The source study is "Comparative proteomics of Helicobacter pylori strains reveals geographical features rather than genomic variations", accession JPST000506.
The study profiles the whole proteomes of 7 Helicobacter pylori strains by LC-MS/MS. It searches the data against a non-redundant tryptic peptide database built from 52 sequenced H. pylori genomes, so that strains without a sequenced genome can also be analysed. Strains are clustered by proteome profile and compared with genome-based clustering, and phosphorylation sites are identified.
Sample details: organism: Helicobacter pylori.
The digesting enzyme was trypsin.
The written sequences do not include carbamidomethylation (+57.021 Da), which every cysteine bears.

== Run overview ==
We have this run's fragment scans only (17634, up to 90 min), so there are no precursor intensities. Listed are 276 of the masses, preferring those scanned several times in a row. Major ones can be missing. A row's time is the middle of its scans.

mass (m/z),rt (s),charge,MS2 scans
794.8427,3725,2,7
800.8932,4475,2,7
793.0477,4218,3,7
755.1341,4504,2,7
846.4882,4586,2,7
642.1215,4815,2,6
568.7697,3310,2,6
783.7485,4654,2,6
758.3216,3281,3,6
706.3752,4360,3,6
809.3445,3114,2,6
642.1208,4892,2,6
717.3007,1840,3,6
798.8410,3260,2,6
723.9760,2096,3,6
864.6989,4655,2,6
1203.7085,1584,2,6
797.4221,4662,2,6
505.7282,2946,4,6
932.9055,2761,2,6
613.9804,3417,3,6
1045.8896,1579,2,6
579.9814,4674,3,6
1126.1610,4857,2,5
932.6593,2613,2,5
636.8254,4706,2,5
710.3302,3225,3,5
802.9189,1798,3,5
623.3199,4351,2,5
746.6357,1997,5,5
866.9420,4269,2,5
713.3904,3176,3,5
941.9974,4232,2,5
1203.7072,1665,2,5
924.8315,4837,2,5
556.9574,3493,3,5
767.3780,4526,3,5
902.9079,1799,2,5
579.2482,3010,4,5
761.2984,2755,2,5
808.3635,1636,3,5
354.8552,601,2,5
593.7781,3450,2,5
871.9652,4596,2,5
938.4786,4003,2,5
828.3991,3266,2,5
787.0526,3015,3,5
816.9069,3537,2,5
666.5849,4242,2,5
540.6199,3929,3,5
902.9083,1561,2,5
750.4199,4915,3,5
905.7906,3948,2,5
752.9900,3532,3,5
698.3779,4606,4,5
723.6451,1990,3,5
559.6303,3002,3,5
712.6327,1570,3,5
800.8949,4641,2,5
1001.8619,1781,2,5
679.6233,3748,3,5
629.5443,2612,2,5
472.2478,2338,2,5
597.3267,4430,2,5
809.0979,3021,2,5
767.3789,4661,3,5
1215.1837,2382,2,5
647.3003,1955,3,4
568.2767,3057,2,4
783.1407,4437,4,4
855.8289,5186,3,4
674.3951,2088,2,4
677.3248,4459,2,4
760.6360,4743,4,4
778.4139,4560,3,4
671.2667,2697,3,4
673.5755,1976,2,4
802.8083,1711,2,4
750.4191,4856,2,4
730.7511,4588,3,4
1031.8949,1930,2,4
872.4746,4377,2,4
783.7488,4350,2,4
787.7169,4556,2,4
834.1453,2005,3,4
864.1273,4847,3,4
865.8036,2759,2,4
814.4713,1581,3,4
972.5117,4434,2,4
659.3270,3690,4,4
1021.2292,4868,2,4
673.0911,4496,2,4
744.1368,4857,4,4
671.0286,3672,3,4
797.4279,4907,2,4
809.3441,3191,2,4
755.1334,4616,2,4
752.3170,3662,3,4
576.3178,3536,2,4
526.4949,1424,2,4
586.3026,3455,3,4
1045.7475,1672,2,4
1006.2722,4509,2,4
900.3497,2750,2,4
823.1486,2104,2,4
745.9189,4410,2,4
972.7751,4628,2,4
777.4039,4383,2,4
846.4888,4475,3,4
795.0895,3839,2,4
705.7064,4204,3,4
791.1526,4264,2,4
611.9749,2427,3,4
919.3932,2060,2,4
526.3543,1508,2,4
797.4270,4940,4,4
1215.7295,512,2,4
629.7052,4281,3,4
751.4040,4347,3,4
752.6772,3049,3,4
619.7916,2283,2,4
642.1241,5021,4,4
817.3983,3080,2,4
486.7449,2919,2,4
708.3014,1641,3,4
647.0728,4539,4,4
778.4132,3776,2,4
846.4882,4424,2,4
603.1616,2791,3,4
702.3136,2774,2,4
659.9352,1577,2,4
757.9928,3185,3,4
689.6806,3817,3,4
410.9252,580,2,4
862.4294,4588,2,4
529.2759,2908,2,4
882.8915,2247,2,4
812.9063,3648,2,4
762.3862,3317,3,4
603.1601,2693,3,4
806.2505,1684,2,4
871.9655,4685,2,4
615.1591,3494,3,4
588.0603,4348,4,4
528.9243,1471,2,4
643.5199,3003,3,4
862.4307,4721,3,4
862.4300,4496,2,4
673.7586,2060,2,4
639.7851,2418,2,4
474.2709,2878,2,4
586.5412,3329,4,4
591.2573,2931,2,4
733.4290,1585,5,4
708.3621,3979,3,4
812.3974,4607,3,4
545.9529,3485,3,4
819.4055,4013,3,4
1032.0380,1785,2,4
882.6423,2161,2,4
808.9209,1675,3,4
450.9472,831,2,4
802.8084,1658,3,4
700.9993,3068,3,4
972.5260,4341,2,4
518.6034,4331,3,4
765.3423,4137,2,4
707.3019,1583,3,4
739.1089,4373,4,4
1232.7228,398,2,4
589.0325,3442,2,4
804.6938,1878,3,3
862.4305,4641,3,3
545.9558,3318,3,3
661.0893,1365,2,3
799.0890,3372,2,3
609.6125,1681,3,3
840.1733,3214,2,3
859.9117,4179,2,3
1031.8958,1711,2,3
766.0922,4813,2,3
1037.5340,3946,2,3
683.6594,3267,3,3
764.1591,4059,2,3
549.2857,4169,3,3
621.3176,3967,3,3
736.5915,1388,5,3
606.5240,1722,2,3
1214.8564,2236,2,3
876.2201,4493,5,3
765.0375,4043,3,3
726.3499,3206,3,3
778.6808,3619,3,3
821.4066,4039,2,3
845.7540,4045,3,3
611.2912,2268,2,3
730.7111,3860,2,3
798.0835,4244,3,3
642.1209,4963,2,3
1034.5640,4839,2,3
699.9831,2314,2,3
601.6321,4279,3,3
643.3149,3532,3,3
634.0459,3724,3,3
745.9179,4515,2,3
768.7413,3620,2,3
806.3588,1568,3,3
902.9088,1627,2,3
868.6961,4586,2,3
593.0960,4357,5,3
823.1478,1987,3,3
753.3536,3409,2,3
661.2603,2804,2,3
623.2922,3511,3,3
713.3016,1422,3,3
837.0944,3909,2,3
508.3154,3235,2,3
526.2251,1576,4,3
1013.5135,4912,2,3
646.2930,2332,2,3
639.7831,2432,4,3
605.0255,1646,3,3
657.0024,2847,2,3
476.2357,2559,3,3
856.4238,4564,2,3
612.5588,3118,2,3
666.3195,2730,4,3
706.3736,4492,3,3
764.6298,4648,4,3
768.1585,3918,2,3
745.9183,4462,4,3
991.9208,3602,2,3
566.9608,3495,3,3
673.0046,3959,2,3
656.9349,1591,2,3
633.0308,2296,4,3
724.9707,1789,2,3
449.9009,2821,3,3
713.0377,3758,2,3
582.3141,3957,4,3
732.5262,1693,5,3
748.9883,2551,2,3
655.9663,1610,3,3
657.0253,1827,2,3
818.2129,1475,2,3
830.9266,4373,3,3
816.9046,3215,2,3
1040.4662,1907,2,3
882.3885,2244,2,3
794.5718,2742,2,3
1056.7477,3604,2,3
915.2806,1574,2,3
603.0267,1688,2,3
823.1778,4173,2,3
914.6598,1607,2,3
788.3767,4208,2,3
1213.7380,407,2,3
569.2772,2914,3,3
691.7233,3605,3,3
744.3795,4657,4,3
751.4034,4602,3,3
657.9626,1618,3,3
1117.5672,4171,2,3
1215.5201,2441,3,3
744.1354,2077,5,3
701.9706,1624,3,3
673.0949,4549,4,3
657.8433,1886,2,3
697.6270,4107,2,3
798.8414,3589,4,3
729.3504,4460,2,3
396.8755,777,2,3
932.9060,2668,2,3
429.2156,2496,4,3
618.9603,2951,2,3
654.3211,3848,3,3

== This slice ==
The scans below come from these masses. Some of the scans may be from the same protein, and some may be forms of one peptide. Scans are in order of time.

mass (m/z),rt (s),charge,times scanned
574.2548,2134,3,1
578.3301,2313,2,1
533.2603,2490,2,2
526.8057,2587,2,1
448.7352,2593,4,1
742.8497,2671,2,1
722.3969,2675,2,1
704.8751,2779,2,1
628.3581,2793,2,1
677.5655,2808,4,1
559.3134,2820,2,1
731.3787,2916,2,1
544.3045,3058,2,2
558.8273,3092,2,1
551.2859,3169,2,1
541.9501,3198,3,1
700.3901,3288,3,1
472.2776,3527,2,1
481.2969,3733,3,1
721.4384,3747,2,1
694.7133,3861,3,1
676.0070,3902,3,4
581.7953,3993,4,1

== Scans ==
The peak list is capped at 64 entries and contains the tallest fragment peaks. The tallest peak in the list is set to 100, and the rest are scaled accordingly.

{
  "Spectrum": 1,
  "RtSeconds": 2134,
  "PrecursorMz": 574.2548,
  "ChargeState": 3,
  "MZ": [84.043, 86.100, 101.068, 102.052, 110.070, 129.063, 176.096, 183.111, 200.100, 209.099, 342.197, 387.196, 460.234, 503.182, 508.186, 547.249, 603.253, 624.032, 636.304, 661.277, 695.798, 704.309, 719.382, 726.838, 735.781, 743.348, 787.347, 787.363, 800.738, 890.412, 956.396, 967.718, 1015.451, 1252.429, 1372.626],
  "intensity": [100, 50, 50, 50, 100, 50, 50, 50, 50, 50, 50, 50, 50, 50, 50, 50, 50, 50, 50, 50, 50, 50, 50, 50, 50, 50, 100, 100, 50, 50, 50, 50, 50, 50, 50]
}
Ion assignments: nothing assigned
Match: unidentified

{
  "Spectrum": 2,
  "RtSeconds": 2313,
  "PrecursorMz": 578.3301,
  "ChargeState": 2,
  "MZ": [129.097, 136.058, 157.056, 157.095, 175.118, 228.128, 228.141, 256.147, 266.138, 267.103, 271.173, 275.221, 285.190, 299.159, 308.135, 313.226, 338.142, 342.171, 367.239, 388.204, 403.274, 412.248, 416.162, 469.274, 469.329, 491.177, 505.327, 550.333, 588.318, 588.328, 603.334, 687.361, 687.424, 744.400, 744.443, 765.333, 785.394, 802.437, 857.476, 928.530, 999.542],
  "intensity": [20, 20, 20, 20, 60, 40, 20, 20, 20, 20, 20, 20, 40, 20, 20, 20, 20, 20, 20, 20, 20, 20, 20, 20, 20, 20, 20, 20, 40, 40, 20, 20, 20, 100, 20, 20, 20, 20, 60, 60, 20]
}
Ion assignments:
mz,ion
175.118,y1
588.318,y5
687.361,y6
744.400,y7
857.476,y8
928.530,y9
999.542,y10
157.095,b2
412.248,b5
469.274,b6
550.333,b7-H2O
Match: VGAAIGVGQLDR [99%]
From: Inosine-5'-monophosphate dehydrogenase (guaB, P56088)

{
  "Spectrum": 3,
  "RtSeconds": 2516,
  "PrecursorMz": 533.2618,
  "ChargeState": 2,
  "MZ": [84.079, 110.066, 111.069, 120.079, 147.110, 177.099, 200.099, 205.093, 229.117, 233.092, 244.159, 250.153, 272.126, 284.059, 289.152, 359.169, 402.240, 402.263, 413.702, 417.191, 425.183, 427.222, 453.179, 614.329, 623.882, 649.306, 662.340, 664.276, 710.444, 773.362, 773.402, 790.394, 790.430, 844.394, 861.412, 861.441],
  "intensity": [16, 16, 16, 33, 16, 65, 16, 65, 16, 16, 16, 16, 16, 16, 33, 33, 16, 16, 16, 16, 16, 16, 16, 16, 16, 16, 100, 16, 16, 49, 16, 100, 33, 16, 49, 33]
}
Ion assignments:
mz,ion
402.240,y3
662.340,y5
790.394,y6
861.412,y7
205.093,b2
664.276,b6
773.362,y6-NH3
844.394,y7-NH3
177.099,a2
359.169,internal MLN
120.079,immonium F
Match: GFAQEMLNR [90%]
From: SabA N-terminal extracellular adhesion domain-containing protein (BB451_04060, A0AB73QFC4)

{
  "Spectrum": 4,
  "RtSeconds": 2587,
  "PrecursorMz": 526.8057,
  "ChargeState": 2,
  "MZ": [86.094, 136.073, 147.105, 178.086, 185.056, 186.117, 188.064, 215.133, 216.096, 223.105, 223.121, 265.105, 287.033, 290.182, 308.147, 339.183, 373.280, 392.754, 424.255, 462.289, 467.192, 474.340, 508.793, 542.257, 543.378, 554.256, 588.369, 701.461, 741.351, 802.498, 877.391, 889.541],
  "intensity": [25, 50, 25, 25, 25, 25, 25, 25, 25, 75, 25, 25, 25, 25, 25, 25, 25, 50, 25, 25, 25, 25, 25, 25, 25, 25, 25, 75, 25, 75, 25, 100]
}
Ion assignments:
mz,ion
373.280,y3
588.369,y5
701.461,y6
802.498,y7
889.541,y8
392.754,y7-H2O²⁺
223.105,a2
216.096,internal TN
86.094,immonium L/I
136.073,immonium Y
Match: YSTLTNLIK [50%] / YSTLNTLIK [50%]
Different peptides fit this precursor.
From: a variant or close relative of Adhesin-binding fucosylated histo-blood group antigen (babB, Q7WV71), if the peptide is right

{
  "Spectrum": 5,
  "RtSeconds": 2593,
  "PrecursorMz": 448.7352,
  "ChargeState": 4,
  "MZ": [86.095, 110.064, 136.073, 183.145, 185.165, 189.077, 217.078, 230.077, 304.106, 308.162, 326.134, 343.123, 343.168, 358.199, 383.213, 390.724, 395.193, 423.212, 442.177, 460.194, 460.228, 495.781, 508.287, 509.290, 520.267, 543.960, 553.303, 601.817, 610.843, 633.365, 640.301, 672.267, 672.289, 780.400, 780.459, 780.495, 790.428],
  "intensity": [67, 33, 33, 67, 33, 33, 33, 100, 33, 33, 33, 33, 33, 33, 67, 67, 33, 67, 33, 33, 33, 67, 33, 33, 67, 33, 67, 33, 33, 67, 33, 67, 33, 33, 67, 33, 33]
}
Ion assignments:
mz,ion
383.213,y3
520.267,y4
633.365,y5
390.724,y6²⁺
495.781,y8²⁺
553.303,y9²⁺
217.078,b2
460.194,b5
601.817,y10-NH3²⁺
343.123,b4-H2O
86.095,immonium L/I
Match: SESGVINDPIFIHAHR [90%]
From: Inosine-5'-monophosphate dehydrogenase (guaB, P56088)

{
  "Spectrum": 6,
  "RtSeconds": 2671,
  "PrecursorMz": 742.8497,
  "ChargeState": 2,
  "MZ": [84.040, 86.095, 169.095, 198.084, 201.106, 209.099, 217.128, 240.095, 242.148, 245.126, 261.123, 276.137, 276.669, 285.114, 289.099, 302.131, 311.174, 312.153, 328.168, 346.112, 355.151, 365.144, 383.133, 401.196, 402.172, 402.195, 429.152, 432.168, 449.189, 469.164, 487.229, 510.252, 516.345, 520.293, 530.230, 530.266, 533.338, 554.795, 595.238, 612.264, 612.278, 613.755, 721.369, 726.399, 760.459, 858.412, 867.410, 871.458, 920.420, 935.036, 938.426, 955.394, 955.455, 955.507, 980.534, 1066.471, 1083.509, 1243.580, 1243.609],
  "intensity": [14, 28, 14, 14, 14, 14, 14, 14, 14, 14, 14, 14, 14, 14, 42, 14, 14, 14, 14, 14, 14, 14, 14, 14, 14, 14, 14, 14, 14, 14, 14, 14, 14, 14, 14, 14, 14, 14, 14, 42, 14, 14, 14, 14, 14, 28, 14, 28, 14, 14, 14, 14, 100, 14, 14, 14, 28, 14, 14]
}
Ion assignments:
mz,ion
721.369,y6
955.455,y8
1083.509,y9
530.230,b5
867.410,y7-NH3
938.426,y8-NH3
Match: DAQSQAYANFNQK [90%]
From: Uncharacterized protein (A0A3G1LWV5)

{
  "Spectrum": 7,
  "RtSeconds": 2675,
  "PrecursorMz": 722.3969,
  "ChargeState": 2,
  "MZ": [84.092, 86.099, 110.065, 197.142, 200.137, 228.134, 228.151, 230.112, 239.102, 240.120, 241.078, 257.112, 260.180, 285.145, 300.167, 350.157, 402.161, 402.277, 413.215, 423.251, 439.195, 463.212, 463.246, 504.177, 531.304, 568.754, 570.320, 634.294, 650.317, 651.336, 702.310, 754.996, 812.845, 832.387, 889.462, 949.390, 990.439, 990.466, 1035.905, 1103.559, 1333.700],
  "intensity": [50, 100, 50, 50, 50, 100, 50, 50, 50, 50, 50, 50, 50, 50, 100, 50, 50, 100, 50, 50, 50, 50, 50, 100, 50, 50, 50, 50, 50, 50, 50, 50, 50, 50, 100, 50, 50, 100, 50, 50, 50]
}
Ion assignments:
mz,ion
402.277,y4
531.304,y5
990.466,y9
1103.559,y10
228.134,b3
200.137,a3
86.099,immonium L/I
Match: GGIILTNDEEIAAK [45%] / GGLILTNDEEIAAK [45%]
These differ only by I and L, which have the same mass.
From: Serine hydroxymethyltransferase (glyA, P56089)

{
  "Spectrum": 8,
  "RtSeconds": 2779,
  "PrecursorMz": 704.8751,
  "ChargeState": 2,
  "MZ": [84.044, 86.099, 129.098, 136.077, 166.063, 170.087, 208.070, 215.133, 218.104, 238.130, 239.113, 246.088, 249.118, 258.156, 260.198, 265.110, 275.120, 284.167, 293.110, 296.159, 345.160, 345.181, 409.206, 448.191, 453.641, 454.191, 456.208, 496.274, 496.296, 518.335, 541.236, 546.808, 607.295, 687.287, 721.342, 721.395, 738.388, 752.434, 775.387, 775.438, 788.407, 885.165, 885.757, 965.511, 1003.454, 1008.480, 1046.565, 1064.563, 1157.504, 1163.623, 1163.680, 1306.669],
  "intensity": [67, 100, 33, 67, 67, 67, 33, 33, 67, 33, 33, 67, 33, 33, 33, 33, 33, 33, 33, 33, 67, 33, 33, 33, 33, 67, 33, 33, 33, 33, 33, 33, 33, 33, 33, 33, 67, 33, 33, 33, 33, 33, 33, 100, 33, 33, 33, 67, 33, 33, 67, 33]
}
Ion assignments:
mz,ion
496.274,y4
738.388,y6
965.511,y8
1064.563,y9
1163.623,y10
246.088,b2
345.160,b3
721.342,y6-NH3
1046.565,y9-H2O
541.236,b5-NH3
84.044,immonium Q-NH3
86.099,immonium L/I
Match: NMVVNINQTFTK [90%]
From: SabA N-terminal extracellular adhesion domain-containing protein (BB451_04060, A0AB73QFC4)

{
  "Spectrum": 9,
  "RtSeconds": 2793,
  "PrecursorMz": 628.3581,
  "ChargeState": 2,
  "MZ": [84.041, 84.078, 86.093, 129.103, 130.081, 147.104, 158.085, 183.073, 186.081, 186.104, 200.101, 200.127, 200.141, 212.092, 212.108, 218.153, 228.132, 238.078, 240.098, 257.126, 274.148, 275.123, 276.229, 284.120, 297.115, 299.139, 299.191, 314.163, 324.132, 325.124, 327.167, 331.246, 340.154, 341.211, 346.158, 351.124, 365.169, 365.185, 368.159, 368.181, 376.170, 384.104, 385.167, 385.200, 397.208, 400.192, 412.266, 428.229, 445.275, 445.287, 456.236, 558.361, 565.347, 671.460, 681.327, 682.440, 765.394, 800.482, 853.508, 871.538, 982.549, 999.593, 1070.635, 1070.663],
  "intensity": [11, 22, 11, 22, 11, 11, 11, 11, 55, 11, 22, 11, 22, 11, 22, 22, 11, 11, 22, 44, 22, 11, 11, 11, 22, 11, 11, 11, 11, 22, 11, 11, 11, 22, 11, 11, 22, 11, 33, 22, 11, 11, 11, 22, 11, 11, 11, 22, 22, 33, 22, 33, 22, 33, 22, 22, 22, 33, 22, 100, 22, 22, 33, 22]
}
Ion assignments:
mz,ion
218.153,y2
445.275,y4
558.361,y5
671.460,y6
800.482,y7
871.538,y8
999.593,y9
1070.635,y10
257.126,b3
129.103,y1-H2O
200.141,y2-H2O
853.508,y8-H2O
982.549,y9-NH3
240.098,b3-NH3
368.159,b4-NH3
681.327,b7-NH3
Match: ANAQAEILNLAK [99%]
From: a variant or close relative of SabA N-terminal extracellular adhesion domain-containing protein (BB451_04060, A0AB73QFC4)

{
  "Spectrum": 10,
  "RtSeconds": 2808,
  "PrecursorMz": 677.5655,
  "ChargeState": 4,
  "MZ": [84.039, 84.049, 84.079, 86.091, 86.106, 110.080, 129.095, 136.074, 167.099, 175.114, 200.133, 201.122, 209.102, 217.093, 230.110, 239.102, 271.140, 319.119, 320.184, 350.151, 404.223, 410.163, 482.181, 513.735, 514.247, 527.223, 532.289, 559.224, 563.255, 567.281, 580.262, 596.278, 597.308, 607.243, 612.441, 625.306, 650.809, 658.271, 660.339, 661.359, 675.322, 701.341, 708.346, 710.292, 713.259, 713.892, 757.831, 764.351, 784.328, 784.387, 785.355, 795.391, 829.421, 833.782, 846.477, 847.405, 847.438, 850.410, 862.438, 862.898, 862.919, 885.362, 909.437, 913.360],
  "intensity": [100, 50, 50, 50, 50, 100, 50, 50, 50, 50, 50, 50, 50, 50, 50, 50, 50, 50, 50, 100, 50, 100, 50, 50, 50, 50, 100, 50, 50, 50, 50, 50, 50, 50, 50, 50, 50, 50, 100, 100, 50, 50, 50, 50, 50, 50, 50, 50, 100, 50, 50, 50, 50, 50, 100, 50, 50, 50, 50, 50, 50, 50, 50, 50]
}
Ion assignments: nothing assigned
Match: unidentified

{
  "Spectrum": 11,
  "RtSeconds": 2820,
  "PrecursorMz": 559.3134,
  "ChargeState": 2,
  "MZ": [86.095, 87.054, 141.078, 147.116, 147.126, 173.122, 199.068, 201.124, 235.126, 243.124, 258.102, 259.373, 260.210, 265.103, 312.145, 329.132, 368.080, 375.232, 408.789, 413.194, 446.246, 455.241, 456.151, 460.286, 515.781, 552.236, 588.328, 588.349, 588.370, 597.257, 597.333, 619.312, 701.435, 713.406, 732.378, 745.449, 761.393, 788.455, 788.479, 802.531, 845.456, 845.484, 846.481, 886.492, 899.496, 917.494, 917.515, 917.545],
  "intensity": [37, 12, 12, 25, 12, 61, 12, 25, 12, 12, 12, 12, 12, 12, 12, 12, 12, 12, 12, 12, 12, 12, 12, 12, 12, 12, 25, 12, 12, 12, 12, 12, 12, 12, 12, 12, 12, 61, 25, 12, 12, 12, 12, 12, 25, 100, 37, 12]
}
Ion assignments:
mz,ion
588.328,y5
788.455,y7
917.494,y8
201.124,b2
899.496,y8-H2O
86.095,immonium L/I
Match: SLESLQEALK [90%]
From: Phosphoheptose isomerase (gmhA, A0AAW8XFZ1)

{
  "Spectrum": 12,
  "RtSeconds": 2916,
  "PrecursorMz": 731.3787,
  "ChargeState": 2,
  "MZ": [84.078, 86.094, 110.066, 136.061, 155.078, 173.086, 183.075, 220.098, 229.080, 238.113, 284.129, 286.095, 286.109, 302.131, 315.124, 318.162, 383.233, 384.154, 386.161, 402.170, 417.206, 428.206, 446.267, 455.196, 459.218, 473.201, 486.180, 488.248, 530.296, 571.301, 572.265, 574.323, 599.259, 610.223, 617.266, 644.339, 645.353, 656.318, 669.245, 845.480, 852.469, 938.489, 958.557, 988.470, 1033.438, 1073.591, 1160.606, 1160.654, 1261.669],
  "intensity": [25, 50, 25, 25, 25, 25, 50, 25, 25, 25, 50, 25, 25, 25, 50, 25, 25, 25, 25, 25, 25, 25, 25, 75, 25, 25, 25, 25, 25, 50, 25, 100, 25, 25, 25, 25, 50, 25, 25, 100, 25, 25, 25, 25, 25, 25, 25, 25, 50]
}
Ion assignments:
mz,ion
446.267,y4
574.323,y6
645.353,y7
845.480,y9
958.557,y10
1073.591,y11
1160.606,y12
1261.669,y13
302.131,b3
617.266,b6
183.075,b2-H2O
284.129,b3-H2O
486.180,b5-H2O
599.259,b6-H2O
86.094,immonium L/I
Match: EATSDLISAGADAIK [99%]
From: Inosine-5'-monophosphate dehydrogenase (guaB, P56088)

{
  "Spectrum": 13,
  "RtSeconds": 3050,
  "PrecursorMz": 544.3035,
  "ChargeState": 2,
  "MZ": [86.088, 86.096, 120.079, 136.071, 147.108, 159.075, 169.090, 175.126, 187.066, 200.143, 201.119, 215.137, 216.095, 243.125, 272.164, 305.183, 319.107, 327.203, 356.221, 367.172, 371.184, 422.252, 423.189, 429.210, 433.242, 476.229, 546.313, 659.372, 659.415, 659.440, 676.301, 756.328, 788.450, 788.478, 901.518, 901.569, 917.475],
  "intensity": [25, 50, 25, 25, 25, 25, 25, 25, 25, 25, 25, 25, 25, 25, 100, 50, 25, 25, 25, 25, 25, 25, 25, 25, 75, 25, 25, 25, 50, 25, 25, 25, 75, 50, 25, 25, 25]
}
Ion assignments:
mz,ion
305.183,y3
433.242,y4
659.415,y6
788.450,y7
901.518,y8
159.075,a2
272.164,a3
356.221,internal LEL
86.096,immonium L/I
Match: DALELLQSAK [98%]
From: Phosphoglycerate kinase (pgk, P56154)

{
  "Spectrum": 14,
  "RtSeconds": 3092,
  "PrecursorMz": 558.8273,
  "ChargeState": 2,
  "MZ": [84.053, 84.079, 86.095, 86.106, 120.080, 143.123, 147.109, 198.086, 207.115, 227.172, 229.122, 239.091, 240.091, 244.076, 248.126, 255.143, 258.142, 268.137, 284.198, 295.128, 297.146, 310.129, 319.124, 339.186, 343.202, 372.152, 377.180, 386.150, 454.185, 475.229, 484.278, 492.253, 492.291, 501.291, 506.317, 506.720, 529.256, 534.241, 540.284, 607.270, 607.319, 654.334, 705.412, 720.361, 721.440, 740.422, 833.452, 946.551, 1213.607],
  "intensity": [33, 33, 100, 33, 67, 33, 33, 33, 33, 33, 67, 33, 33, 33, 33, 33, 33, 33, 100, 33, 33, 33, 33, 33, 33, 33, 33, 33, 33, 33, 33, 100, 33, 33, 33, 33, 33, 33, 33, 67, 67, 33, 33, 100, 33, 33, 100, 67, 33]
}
Ion assignments:
mz,ion
492.253,y4
720.361,y6
833.452,y7
946.551,y8
284.198,b3
255.143,y2-NH3
475.229,y4-NH3
86.095,immonium L/I
Match: GIILIDGYPR [90%]
From: Adenylate kinase (adk, P56104)

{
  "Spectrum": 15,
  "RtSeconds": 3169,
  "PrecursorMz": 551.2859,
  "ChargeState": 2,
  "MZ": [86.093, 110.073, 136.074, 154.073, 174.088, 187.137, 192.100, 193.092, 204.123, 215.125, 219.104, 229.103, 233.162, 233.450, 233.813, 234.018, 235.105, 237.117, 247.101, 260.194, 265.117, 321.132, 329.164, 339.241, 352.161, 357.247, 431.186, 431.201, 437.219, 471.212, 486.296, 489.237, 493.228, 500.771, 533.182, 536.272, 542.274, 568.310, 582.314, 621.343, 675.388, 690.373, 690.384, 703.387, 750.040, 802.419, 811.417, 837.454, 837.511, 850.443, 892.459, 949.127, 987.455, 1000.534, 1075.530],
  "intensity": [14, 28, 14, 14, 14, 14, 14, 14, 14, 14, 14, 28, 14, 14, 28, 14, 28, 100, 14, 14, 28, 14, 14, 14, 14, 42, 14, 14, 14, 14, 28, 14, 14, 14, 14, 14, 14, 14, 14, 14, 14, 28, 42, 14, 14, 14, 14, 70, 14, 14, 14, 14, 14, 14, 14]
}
Ion assignments:
mz,ion
260.194,y2
357.247,y3
486.296,y4
690.384,y6
837.454,y7
1000.534,y8
265.117,b2
339.241,y3-H2O
542.274,p-H2O²⁺
136.074,immonium Y
Match: TYFGFEPLK [99%]
From: Large ribosomal subunit protein uL23 (rplW, P66119)

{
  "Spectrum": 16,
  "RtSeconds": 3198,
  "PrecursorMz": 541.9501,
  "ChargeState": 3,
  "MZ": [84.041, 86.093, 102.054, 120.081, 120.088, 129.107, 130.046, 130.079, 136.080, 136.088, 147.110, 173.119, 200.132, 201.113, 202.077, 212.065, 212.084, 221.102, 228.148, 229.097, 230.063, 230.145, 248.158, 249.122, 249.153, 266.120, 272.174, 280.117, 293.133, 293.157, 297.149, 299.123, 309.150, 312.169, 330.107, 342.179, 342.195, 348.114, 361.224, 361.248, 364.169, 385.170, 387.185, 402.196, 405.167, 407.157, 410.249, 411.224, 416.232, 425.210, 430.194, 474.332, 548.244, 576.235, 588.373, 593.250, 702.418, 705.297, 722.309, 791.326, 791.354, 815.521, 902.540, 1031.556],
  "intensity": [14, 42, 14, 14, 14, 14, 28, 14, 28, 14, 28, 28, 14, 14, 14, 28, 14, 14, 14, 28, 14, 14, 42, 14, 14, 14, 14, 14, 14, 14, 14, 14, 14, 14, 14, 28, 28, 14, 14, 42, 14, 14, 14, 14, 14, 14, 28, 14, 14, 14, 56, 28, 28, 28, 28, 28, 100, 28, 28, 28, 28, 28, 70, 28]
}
Ion assignments:
mz,ion
147.110,y1
248.158,y2
361.248,y3
474.332,y4
588.373,y5
702.418,y6
902.540,y8
1031.556,y9
430.194,b4
593.250,b5
722.309,b6
576.235,b5-NH3
791.326,b7-H2O
342.179,internal LNN
407.157,internal NYE
86.093,immonium L/I
102.054,immonium E
Match: LSDNYESLNNLLTK [99%]
From: a variant or close relative of Adhesin-binding fucosylated histo-blood group antigen (babB, Q7WV71)

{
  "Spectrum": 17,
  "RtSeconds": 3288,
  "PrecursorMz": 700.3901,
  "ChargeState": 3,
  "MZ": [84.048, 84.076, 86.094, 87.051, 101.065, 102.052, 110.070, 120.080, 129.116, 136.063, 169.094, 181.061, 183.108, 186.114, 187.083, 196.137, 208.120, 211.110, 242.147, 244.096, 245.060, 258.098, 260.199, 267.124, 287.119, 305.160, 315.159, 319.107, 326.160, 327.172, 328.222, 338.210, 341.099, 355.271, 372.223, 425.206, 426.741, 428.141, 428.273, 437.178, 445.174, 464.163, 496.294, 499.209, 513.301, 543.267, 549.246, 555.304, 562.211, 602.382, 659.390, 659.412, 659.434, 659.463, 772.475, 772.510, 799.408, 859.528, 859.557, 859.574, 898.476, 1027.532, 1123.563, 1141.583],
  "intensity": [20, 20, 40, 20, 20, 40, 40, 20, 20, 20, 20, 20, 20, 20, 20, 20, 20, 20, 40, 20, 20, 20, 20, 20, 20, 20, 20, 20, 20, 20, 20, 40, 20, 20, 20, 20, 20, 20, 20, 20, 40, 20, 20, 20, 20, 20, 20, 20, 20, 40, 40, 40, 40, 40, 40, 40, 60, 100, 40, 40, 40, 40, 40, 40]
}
Ion assignments:
mz,ion
260.199,y2
602.382,y5
659.412,y6
772.510,y7
859.528,y8
242.147,b2
799.408,b7
898.476,b8
355.271,y3-H2O
338.210,b3-NH3
1123.563,b10-H2O
328.222,internal TLI
445.174,internal SNNE
86.094,immonium L/I
Match: QLISNNEVENVSIGQTLIK [90%]
From: ATP-dependent zinc metalloprotease FtsH (ftsH, P71408)

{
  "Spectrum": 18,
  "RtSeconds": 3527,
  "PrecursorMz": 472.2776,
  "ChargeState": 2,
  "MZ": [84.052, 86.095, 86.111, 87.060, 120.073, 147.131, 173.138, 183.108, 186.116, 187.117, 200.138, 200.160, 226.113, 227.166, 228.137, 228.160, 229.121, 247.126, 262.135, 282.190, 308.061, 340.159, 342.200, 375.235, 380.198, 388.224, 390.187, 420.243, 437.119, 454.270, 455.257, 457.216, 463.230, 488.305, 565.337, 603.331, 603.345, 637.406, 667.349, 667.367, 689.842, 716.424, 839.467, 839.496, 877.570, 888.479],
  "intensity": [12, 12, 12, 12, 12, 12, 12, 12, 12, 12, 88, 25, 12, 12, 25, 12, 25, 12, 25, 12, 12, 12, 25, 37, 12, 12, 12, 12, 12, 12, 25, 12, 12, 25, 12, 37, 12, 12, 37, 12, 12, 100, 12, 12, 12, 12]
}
Ion assignments:
mz,ion
262.135,y2
488.305,y4
603.331,y5
716.424,y6
228.137,b2
200.138,a2
342.200,internal ILD
86.095,immonium L/I
Match: NILDLIDK [95%]
From: Phosphoglycerate kinase (pgk, P56154)

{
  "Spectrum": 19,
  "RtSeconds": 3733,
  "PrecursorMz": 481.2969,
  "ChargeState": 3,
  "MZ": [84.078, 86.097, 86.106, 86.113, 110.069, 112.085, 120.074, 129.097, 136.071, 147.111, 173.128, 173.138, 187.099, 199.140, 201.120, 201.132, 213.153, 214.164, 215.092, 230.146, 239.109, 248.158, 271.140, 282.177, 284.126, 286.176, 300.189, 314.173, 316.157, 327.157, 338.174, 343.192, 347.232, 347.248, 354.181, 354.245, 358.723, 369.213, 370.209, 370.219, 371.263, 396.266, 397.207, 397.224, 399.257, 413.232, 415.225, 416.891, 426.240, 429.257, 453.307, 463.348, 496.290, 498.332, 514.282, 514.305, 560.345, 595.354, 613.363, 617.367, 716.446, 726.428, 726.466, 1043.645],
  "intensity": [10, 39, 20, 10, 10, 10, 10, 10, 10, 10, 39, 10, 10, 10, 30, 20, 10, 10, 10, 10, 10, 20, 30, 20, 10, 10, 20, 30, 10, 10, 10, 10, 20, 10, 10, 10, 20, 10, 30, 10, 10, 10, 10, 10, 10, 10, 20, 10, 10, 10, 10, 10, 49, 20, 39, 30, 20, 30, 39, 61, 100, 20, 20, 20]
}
Ion assignments:
mz,ion
147.111,y1
248.158,y2
347.232,y3
560.345,y5
617.367,y6
358.723,y7²⁺
201.120,b2
300.189,b3
399.257,b4
514.282,b5
613.363,b6
726.428,b7
230.146,y2-H2O
282.177,b3-H2O
595.354,b6-H2O
173.128,a2
371.263,a4
271.140,internal VGN
370.209,internal VGNV
86.097,immonium L/I
Match: SLVVDVIVGNVVTK [99%]
From: Inosine-5'-monophosphate dehydrogenase (guaB, P56088)

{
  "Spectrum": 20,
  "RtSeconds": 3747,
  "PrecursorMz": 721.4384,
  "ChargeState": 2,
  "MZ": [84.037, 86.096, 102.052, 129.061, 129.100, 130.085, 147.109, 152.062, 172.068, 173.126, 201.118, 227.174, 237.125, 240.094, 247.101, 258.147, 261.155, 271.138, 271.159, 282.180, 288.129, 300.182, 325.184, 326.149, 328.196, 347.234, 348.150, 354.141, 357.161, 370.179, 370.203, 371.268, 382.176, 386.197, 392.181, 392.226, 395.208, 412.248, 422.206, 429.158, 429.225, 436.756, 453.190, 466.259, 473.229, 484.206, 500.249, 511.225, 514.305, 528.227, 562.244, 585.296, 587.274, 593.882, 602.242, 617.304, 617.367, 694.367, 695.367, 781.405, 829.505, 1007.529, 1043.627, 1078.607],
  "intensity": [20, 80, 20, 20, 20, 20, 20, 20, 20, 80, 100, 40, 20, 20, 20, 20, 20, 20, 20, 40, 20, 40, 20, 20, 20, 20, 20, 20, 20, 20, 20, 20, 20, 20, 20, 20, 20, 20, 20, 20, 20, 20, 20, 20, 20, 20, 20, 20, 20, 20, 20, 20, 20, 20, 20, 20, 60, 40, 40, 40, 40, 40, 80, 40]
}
Ion assignments:
mz,ion
347.234,y3
617.367,y6
829.505,y8
1043.627,y10
130.085,y1-NH3
282.180,b3-H2O
1078.607,b11-NH3
173.126,a2
271.138,internal VGN
86.096,immonium L/I
Match: SLVVDVIVGNVVTK [90%]
From: Inosine-5'-monophosphate dehydrogenase (guaB, P56088)

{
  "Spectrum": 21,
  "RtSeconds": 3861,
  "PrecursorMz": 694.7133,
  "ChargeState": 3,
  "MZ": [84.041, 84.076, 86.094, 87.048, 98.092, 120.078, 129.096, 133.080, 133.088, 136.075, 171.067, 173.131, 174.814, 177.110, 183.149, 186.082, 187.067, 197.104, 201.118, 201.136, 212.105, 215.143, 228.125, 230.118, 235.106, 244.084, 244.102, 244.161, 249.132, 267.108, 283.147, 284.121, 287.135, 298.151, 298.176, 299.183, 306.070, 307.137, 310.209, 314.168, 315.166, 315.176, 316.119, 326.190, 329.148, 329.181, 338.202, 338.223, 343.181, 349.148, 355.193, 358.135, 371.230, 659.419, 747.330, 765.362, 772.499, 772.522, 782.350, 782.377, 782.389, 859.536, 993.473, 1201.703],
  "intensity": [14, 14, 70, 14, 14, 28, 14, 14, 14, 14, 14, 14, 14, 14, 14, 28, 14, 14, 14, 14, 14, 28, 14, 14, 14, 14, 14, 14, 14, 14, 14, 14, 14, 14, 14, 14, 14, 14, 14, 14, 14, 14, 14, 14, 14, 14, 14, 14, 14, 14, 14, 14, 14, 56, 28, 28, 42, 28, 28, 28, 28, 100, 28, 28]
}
Compared with scan 17, this peptide measures about 17.03 Da lighter. The peaks in common include that scan's y6, y7 and y8. Moved by the same mass: scan 17's b7 to 782.377.
Ion assignments:
mz,ion
659.419,y6
772.499,y7
859.536,y8
1201.703,y11
782.377,b7
765.362,b7-NH3
993.473,b9-NH3
310.209,a3
Match: (pyro)-QLISNNEVENVSIGQTLIK [90%]
From: ATP-dependent zinc metalloprotease FtsH (ftsH, P71408)

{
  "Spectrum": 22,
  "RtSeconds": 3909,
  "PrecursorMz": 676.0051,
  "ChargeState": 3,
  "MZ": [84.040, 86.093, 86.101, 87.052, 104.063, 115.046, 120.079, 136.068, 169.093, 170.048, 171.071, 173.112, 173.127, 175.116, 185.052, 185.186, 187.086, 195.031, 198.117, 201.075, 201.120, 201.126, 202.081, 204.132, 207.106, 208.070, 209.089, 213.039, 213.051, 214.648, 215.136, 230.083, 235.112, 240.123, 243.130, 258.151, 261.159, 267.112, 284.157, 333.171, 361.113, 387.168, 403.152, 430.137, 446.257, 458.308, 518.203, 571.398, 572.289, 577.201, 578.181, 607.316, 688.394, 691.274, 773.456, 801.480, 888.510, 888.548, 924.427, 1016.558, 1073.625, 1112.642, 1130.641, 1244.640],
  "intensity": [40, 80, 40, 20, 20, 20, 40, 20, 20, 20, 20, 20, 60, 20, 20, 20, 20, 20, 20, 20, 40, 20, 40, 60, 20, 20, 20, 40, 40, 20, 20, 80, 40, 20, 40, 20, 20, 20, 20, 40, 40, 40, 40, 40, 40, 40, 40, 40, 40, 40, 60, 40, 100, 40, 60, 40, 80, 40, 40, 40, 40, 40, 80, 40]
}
Ion assignments:
mz,ion
204.132,y2
333.171,y3
446.257,y4
688.394,y6
801.480,y7
888.510,y8
1016.558,y10
361.113,b3
607.316,y13-H2O²⁺
213.051,b2-NH3
430.137,b4-H2O
577.201,b5-H2O
578.181,b5-NH3
691.274,b6-NH3
202.081,a2
86.093,immonium L/I
120.079,immonium F
Match: DNMSFISTGGGASLELLEGK [90%]
From: Phosphoglycerate kinase (pgk, P56154)

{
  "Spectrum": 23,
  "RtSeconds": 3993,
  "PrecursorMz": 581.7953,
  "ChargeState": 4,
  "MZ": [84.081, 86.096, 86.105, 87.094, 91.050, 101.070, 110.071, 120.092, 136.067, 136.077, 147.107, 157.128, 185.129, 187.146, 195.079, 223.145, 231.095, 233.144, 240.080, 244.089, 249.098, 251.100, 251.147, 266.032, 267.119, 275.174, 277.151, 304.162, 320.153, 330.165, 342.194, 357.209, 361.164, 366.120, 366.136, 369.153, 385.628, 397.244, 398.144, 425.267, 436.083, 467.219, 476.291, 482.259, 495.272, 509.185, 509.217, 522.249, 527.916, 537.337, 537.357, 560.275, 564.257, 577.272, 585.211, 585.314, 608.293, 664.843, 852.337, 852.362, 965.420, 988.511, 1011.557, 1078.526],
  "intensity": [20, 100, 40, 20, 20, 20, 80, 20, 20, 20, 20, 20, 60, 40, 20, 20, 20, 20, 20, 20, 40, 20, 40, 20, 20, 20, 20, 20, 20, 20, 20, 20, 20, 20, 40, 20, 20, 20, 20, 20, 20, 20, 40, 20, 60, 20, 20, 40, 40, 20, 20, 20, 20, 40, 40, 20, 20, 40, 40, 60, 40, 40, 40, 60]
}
Ion assignments:
mz,ion
304.162,y2
577.272,y4
852.337,y6
965.420,y7
608.293,y9²⁺
320.153,b5²⁺
86.096,immonium L/I
101.070,immonium Q
110.071,immonium H
Match: IQEMHILMIHILCDCIER [90%]
From: Phosphoheptose isomerase (gmhA, A0AAW8XFZ1)

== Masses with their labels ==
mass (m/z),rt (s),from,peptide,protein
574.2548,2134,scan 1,no label,-
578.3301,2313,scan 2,VGAAIGVGQLDR,guaB
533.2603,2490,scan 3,GFAQEMLNR,SabA N-terminal extracellular adhesion domain-containing protein (A0AB73QFC4)
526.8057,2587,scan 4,YSTLTNLIK (uncertain),"a variant or close relative of babB, if the peptide is right"
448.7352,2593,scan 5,SESGVINDPIFIHAHR,guaB
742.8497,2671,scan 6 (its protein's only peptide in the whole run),DAQSQAYANFNQK,Uncharacterized protein (A0A3G1LWV5) (rests on one peptide)
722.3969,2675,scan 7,GGIILTNDEEIAAK (I or L uncertain),glyA
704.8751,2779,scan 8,NMVVNINQTFTK,SabA N-terminal extracellular adhesion domain-containing protein (A0AB73QFC4)
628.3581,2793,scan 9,ANAQAEILNLAK,a variant or close relative of SabA N-terminal extracellular adhesion domain-containing protein (A0AB73QFC4)
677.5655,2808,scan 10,no label,-
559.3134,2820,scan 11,SLESLQEALK,gmhA
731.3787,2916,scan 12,EATSDLISAGADAIK,guaB
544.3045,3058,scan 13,DALELLQSAK,pgk
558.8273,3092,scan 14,GIILIDGYPR,adk
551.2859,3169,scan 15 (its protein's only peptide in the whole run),TYFGFEPLK,rplW (rests on one peptide)
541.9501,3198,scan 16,LSDNYESLNNLLTK,a variant or close relative of babB
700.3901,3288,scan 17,QLISNNEVENVSIGQTLIK,ftsH
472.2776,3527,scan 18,NILDLIDK,pgk
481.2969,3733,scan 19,SLVVDVIVGNVVTK,guaB
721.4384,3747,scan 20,SLVVDVIVGNVVTK,guaB
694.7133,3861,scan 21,(pyro)-QLISNNEVENVSIGQTLIK,ftsH
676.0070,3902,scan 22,DNMSFISTGGGASLELLEGK,pgk
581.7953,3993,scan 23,IQEMHILMIHILCDCIER,gmhA

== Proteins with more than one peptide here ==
- Scans 2, 5, 12, 19 and 20: 4 peptides of Inosine-5'-monophosphate dehydrogenase (guaB, P56088). These scans cover residues 88-103, 218-229 and 263-291 of its 481 residues.
- Scans 3, 8 and 9: 3 peptides of SabA N-terminal extracellular adhesion domain-containing protein (BB451_04060, A0AB73QFC4) or of its close relatives.
- Scans 11 and 23: 2 peptides of Phosphoheptose isomerase (gmhA, A0AAW8XFZ1). These scans cover residues 20-29 and 169-186 of its 192 residues.
- Scans 13, 18 and 22: 3 peptides of Phosphoglycerate kinase (pgk, P56154). These scans cover residues 215-222, 253-262 and 371-390 of its 402 residues.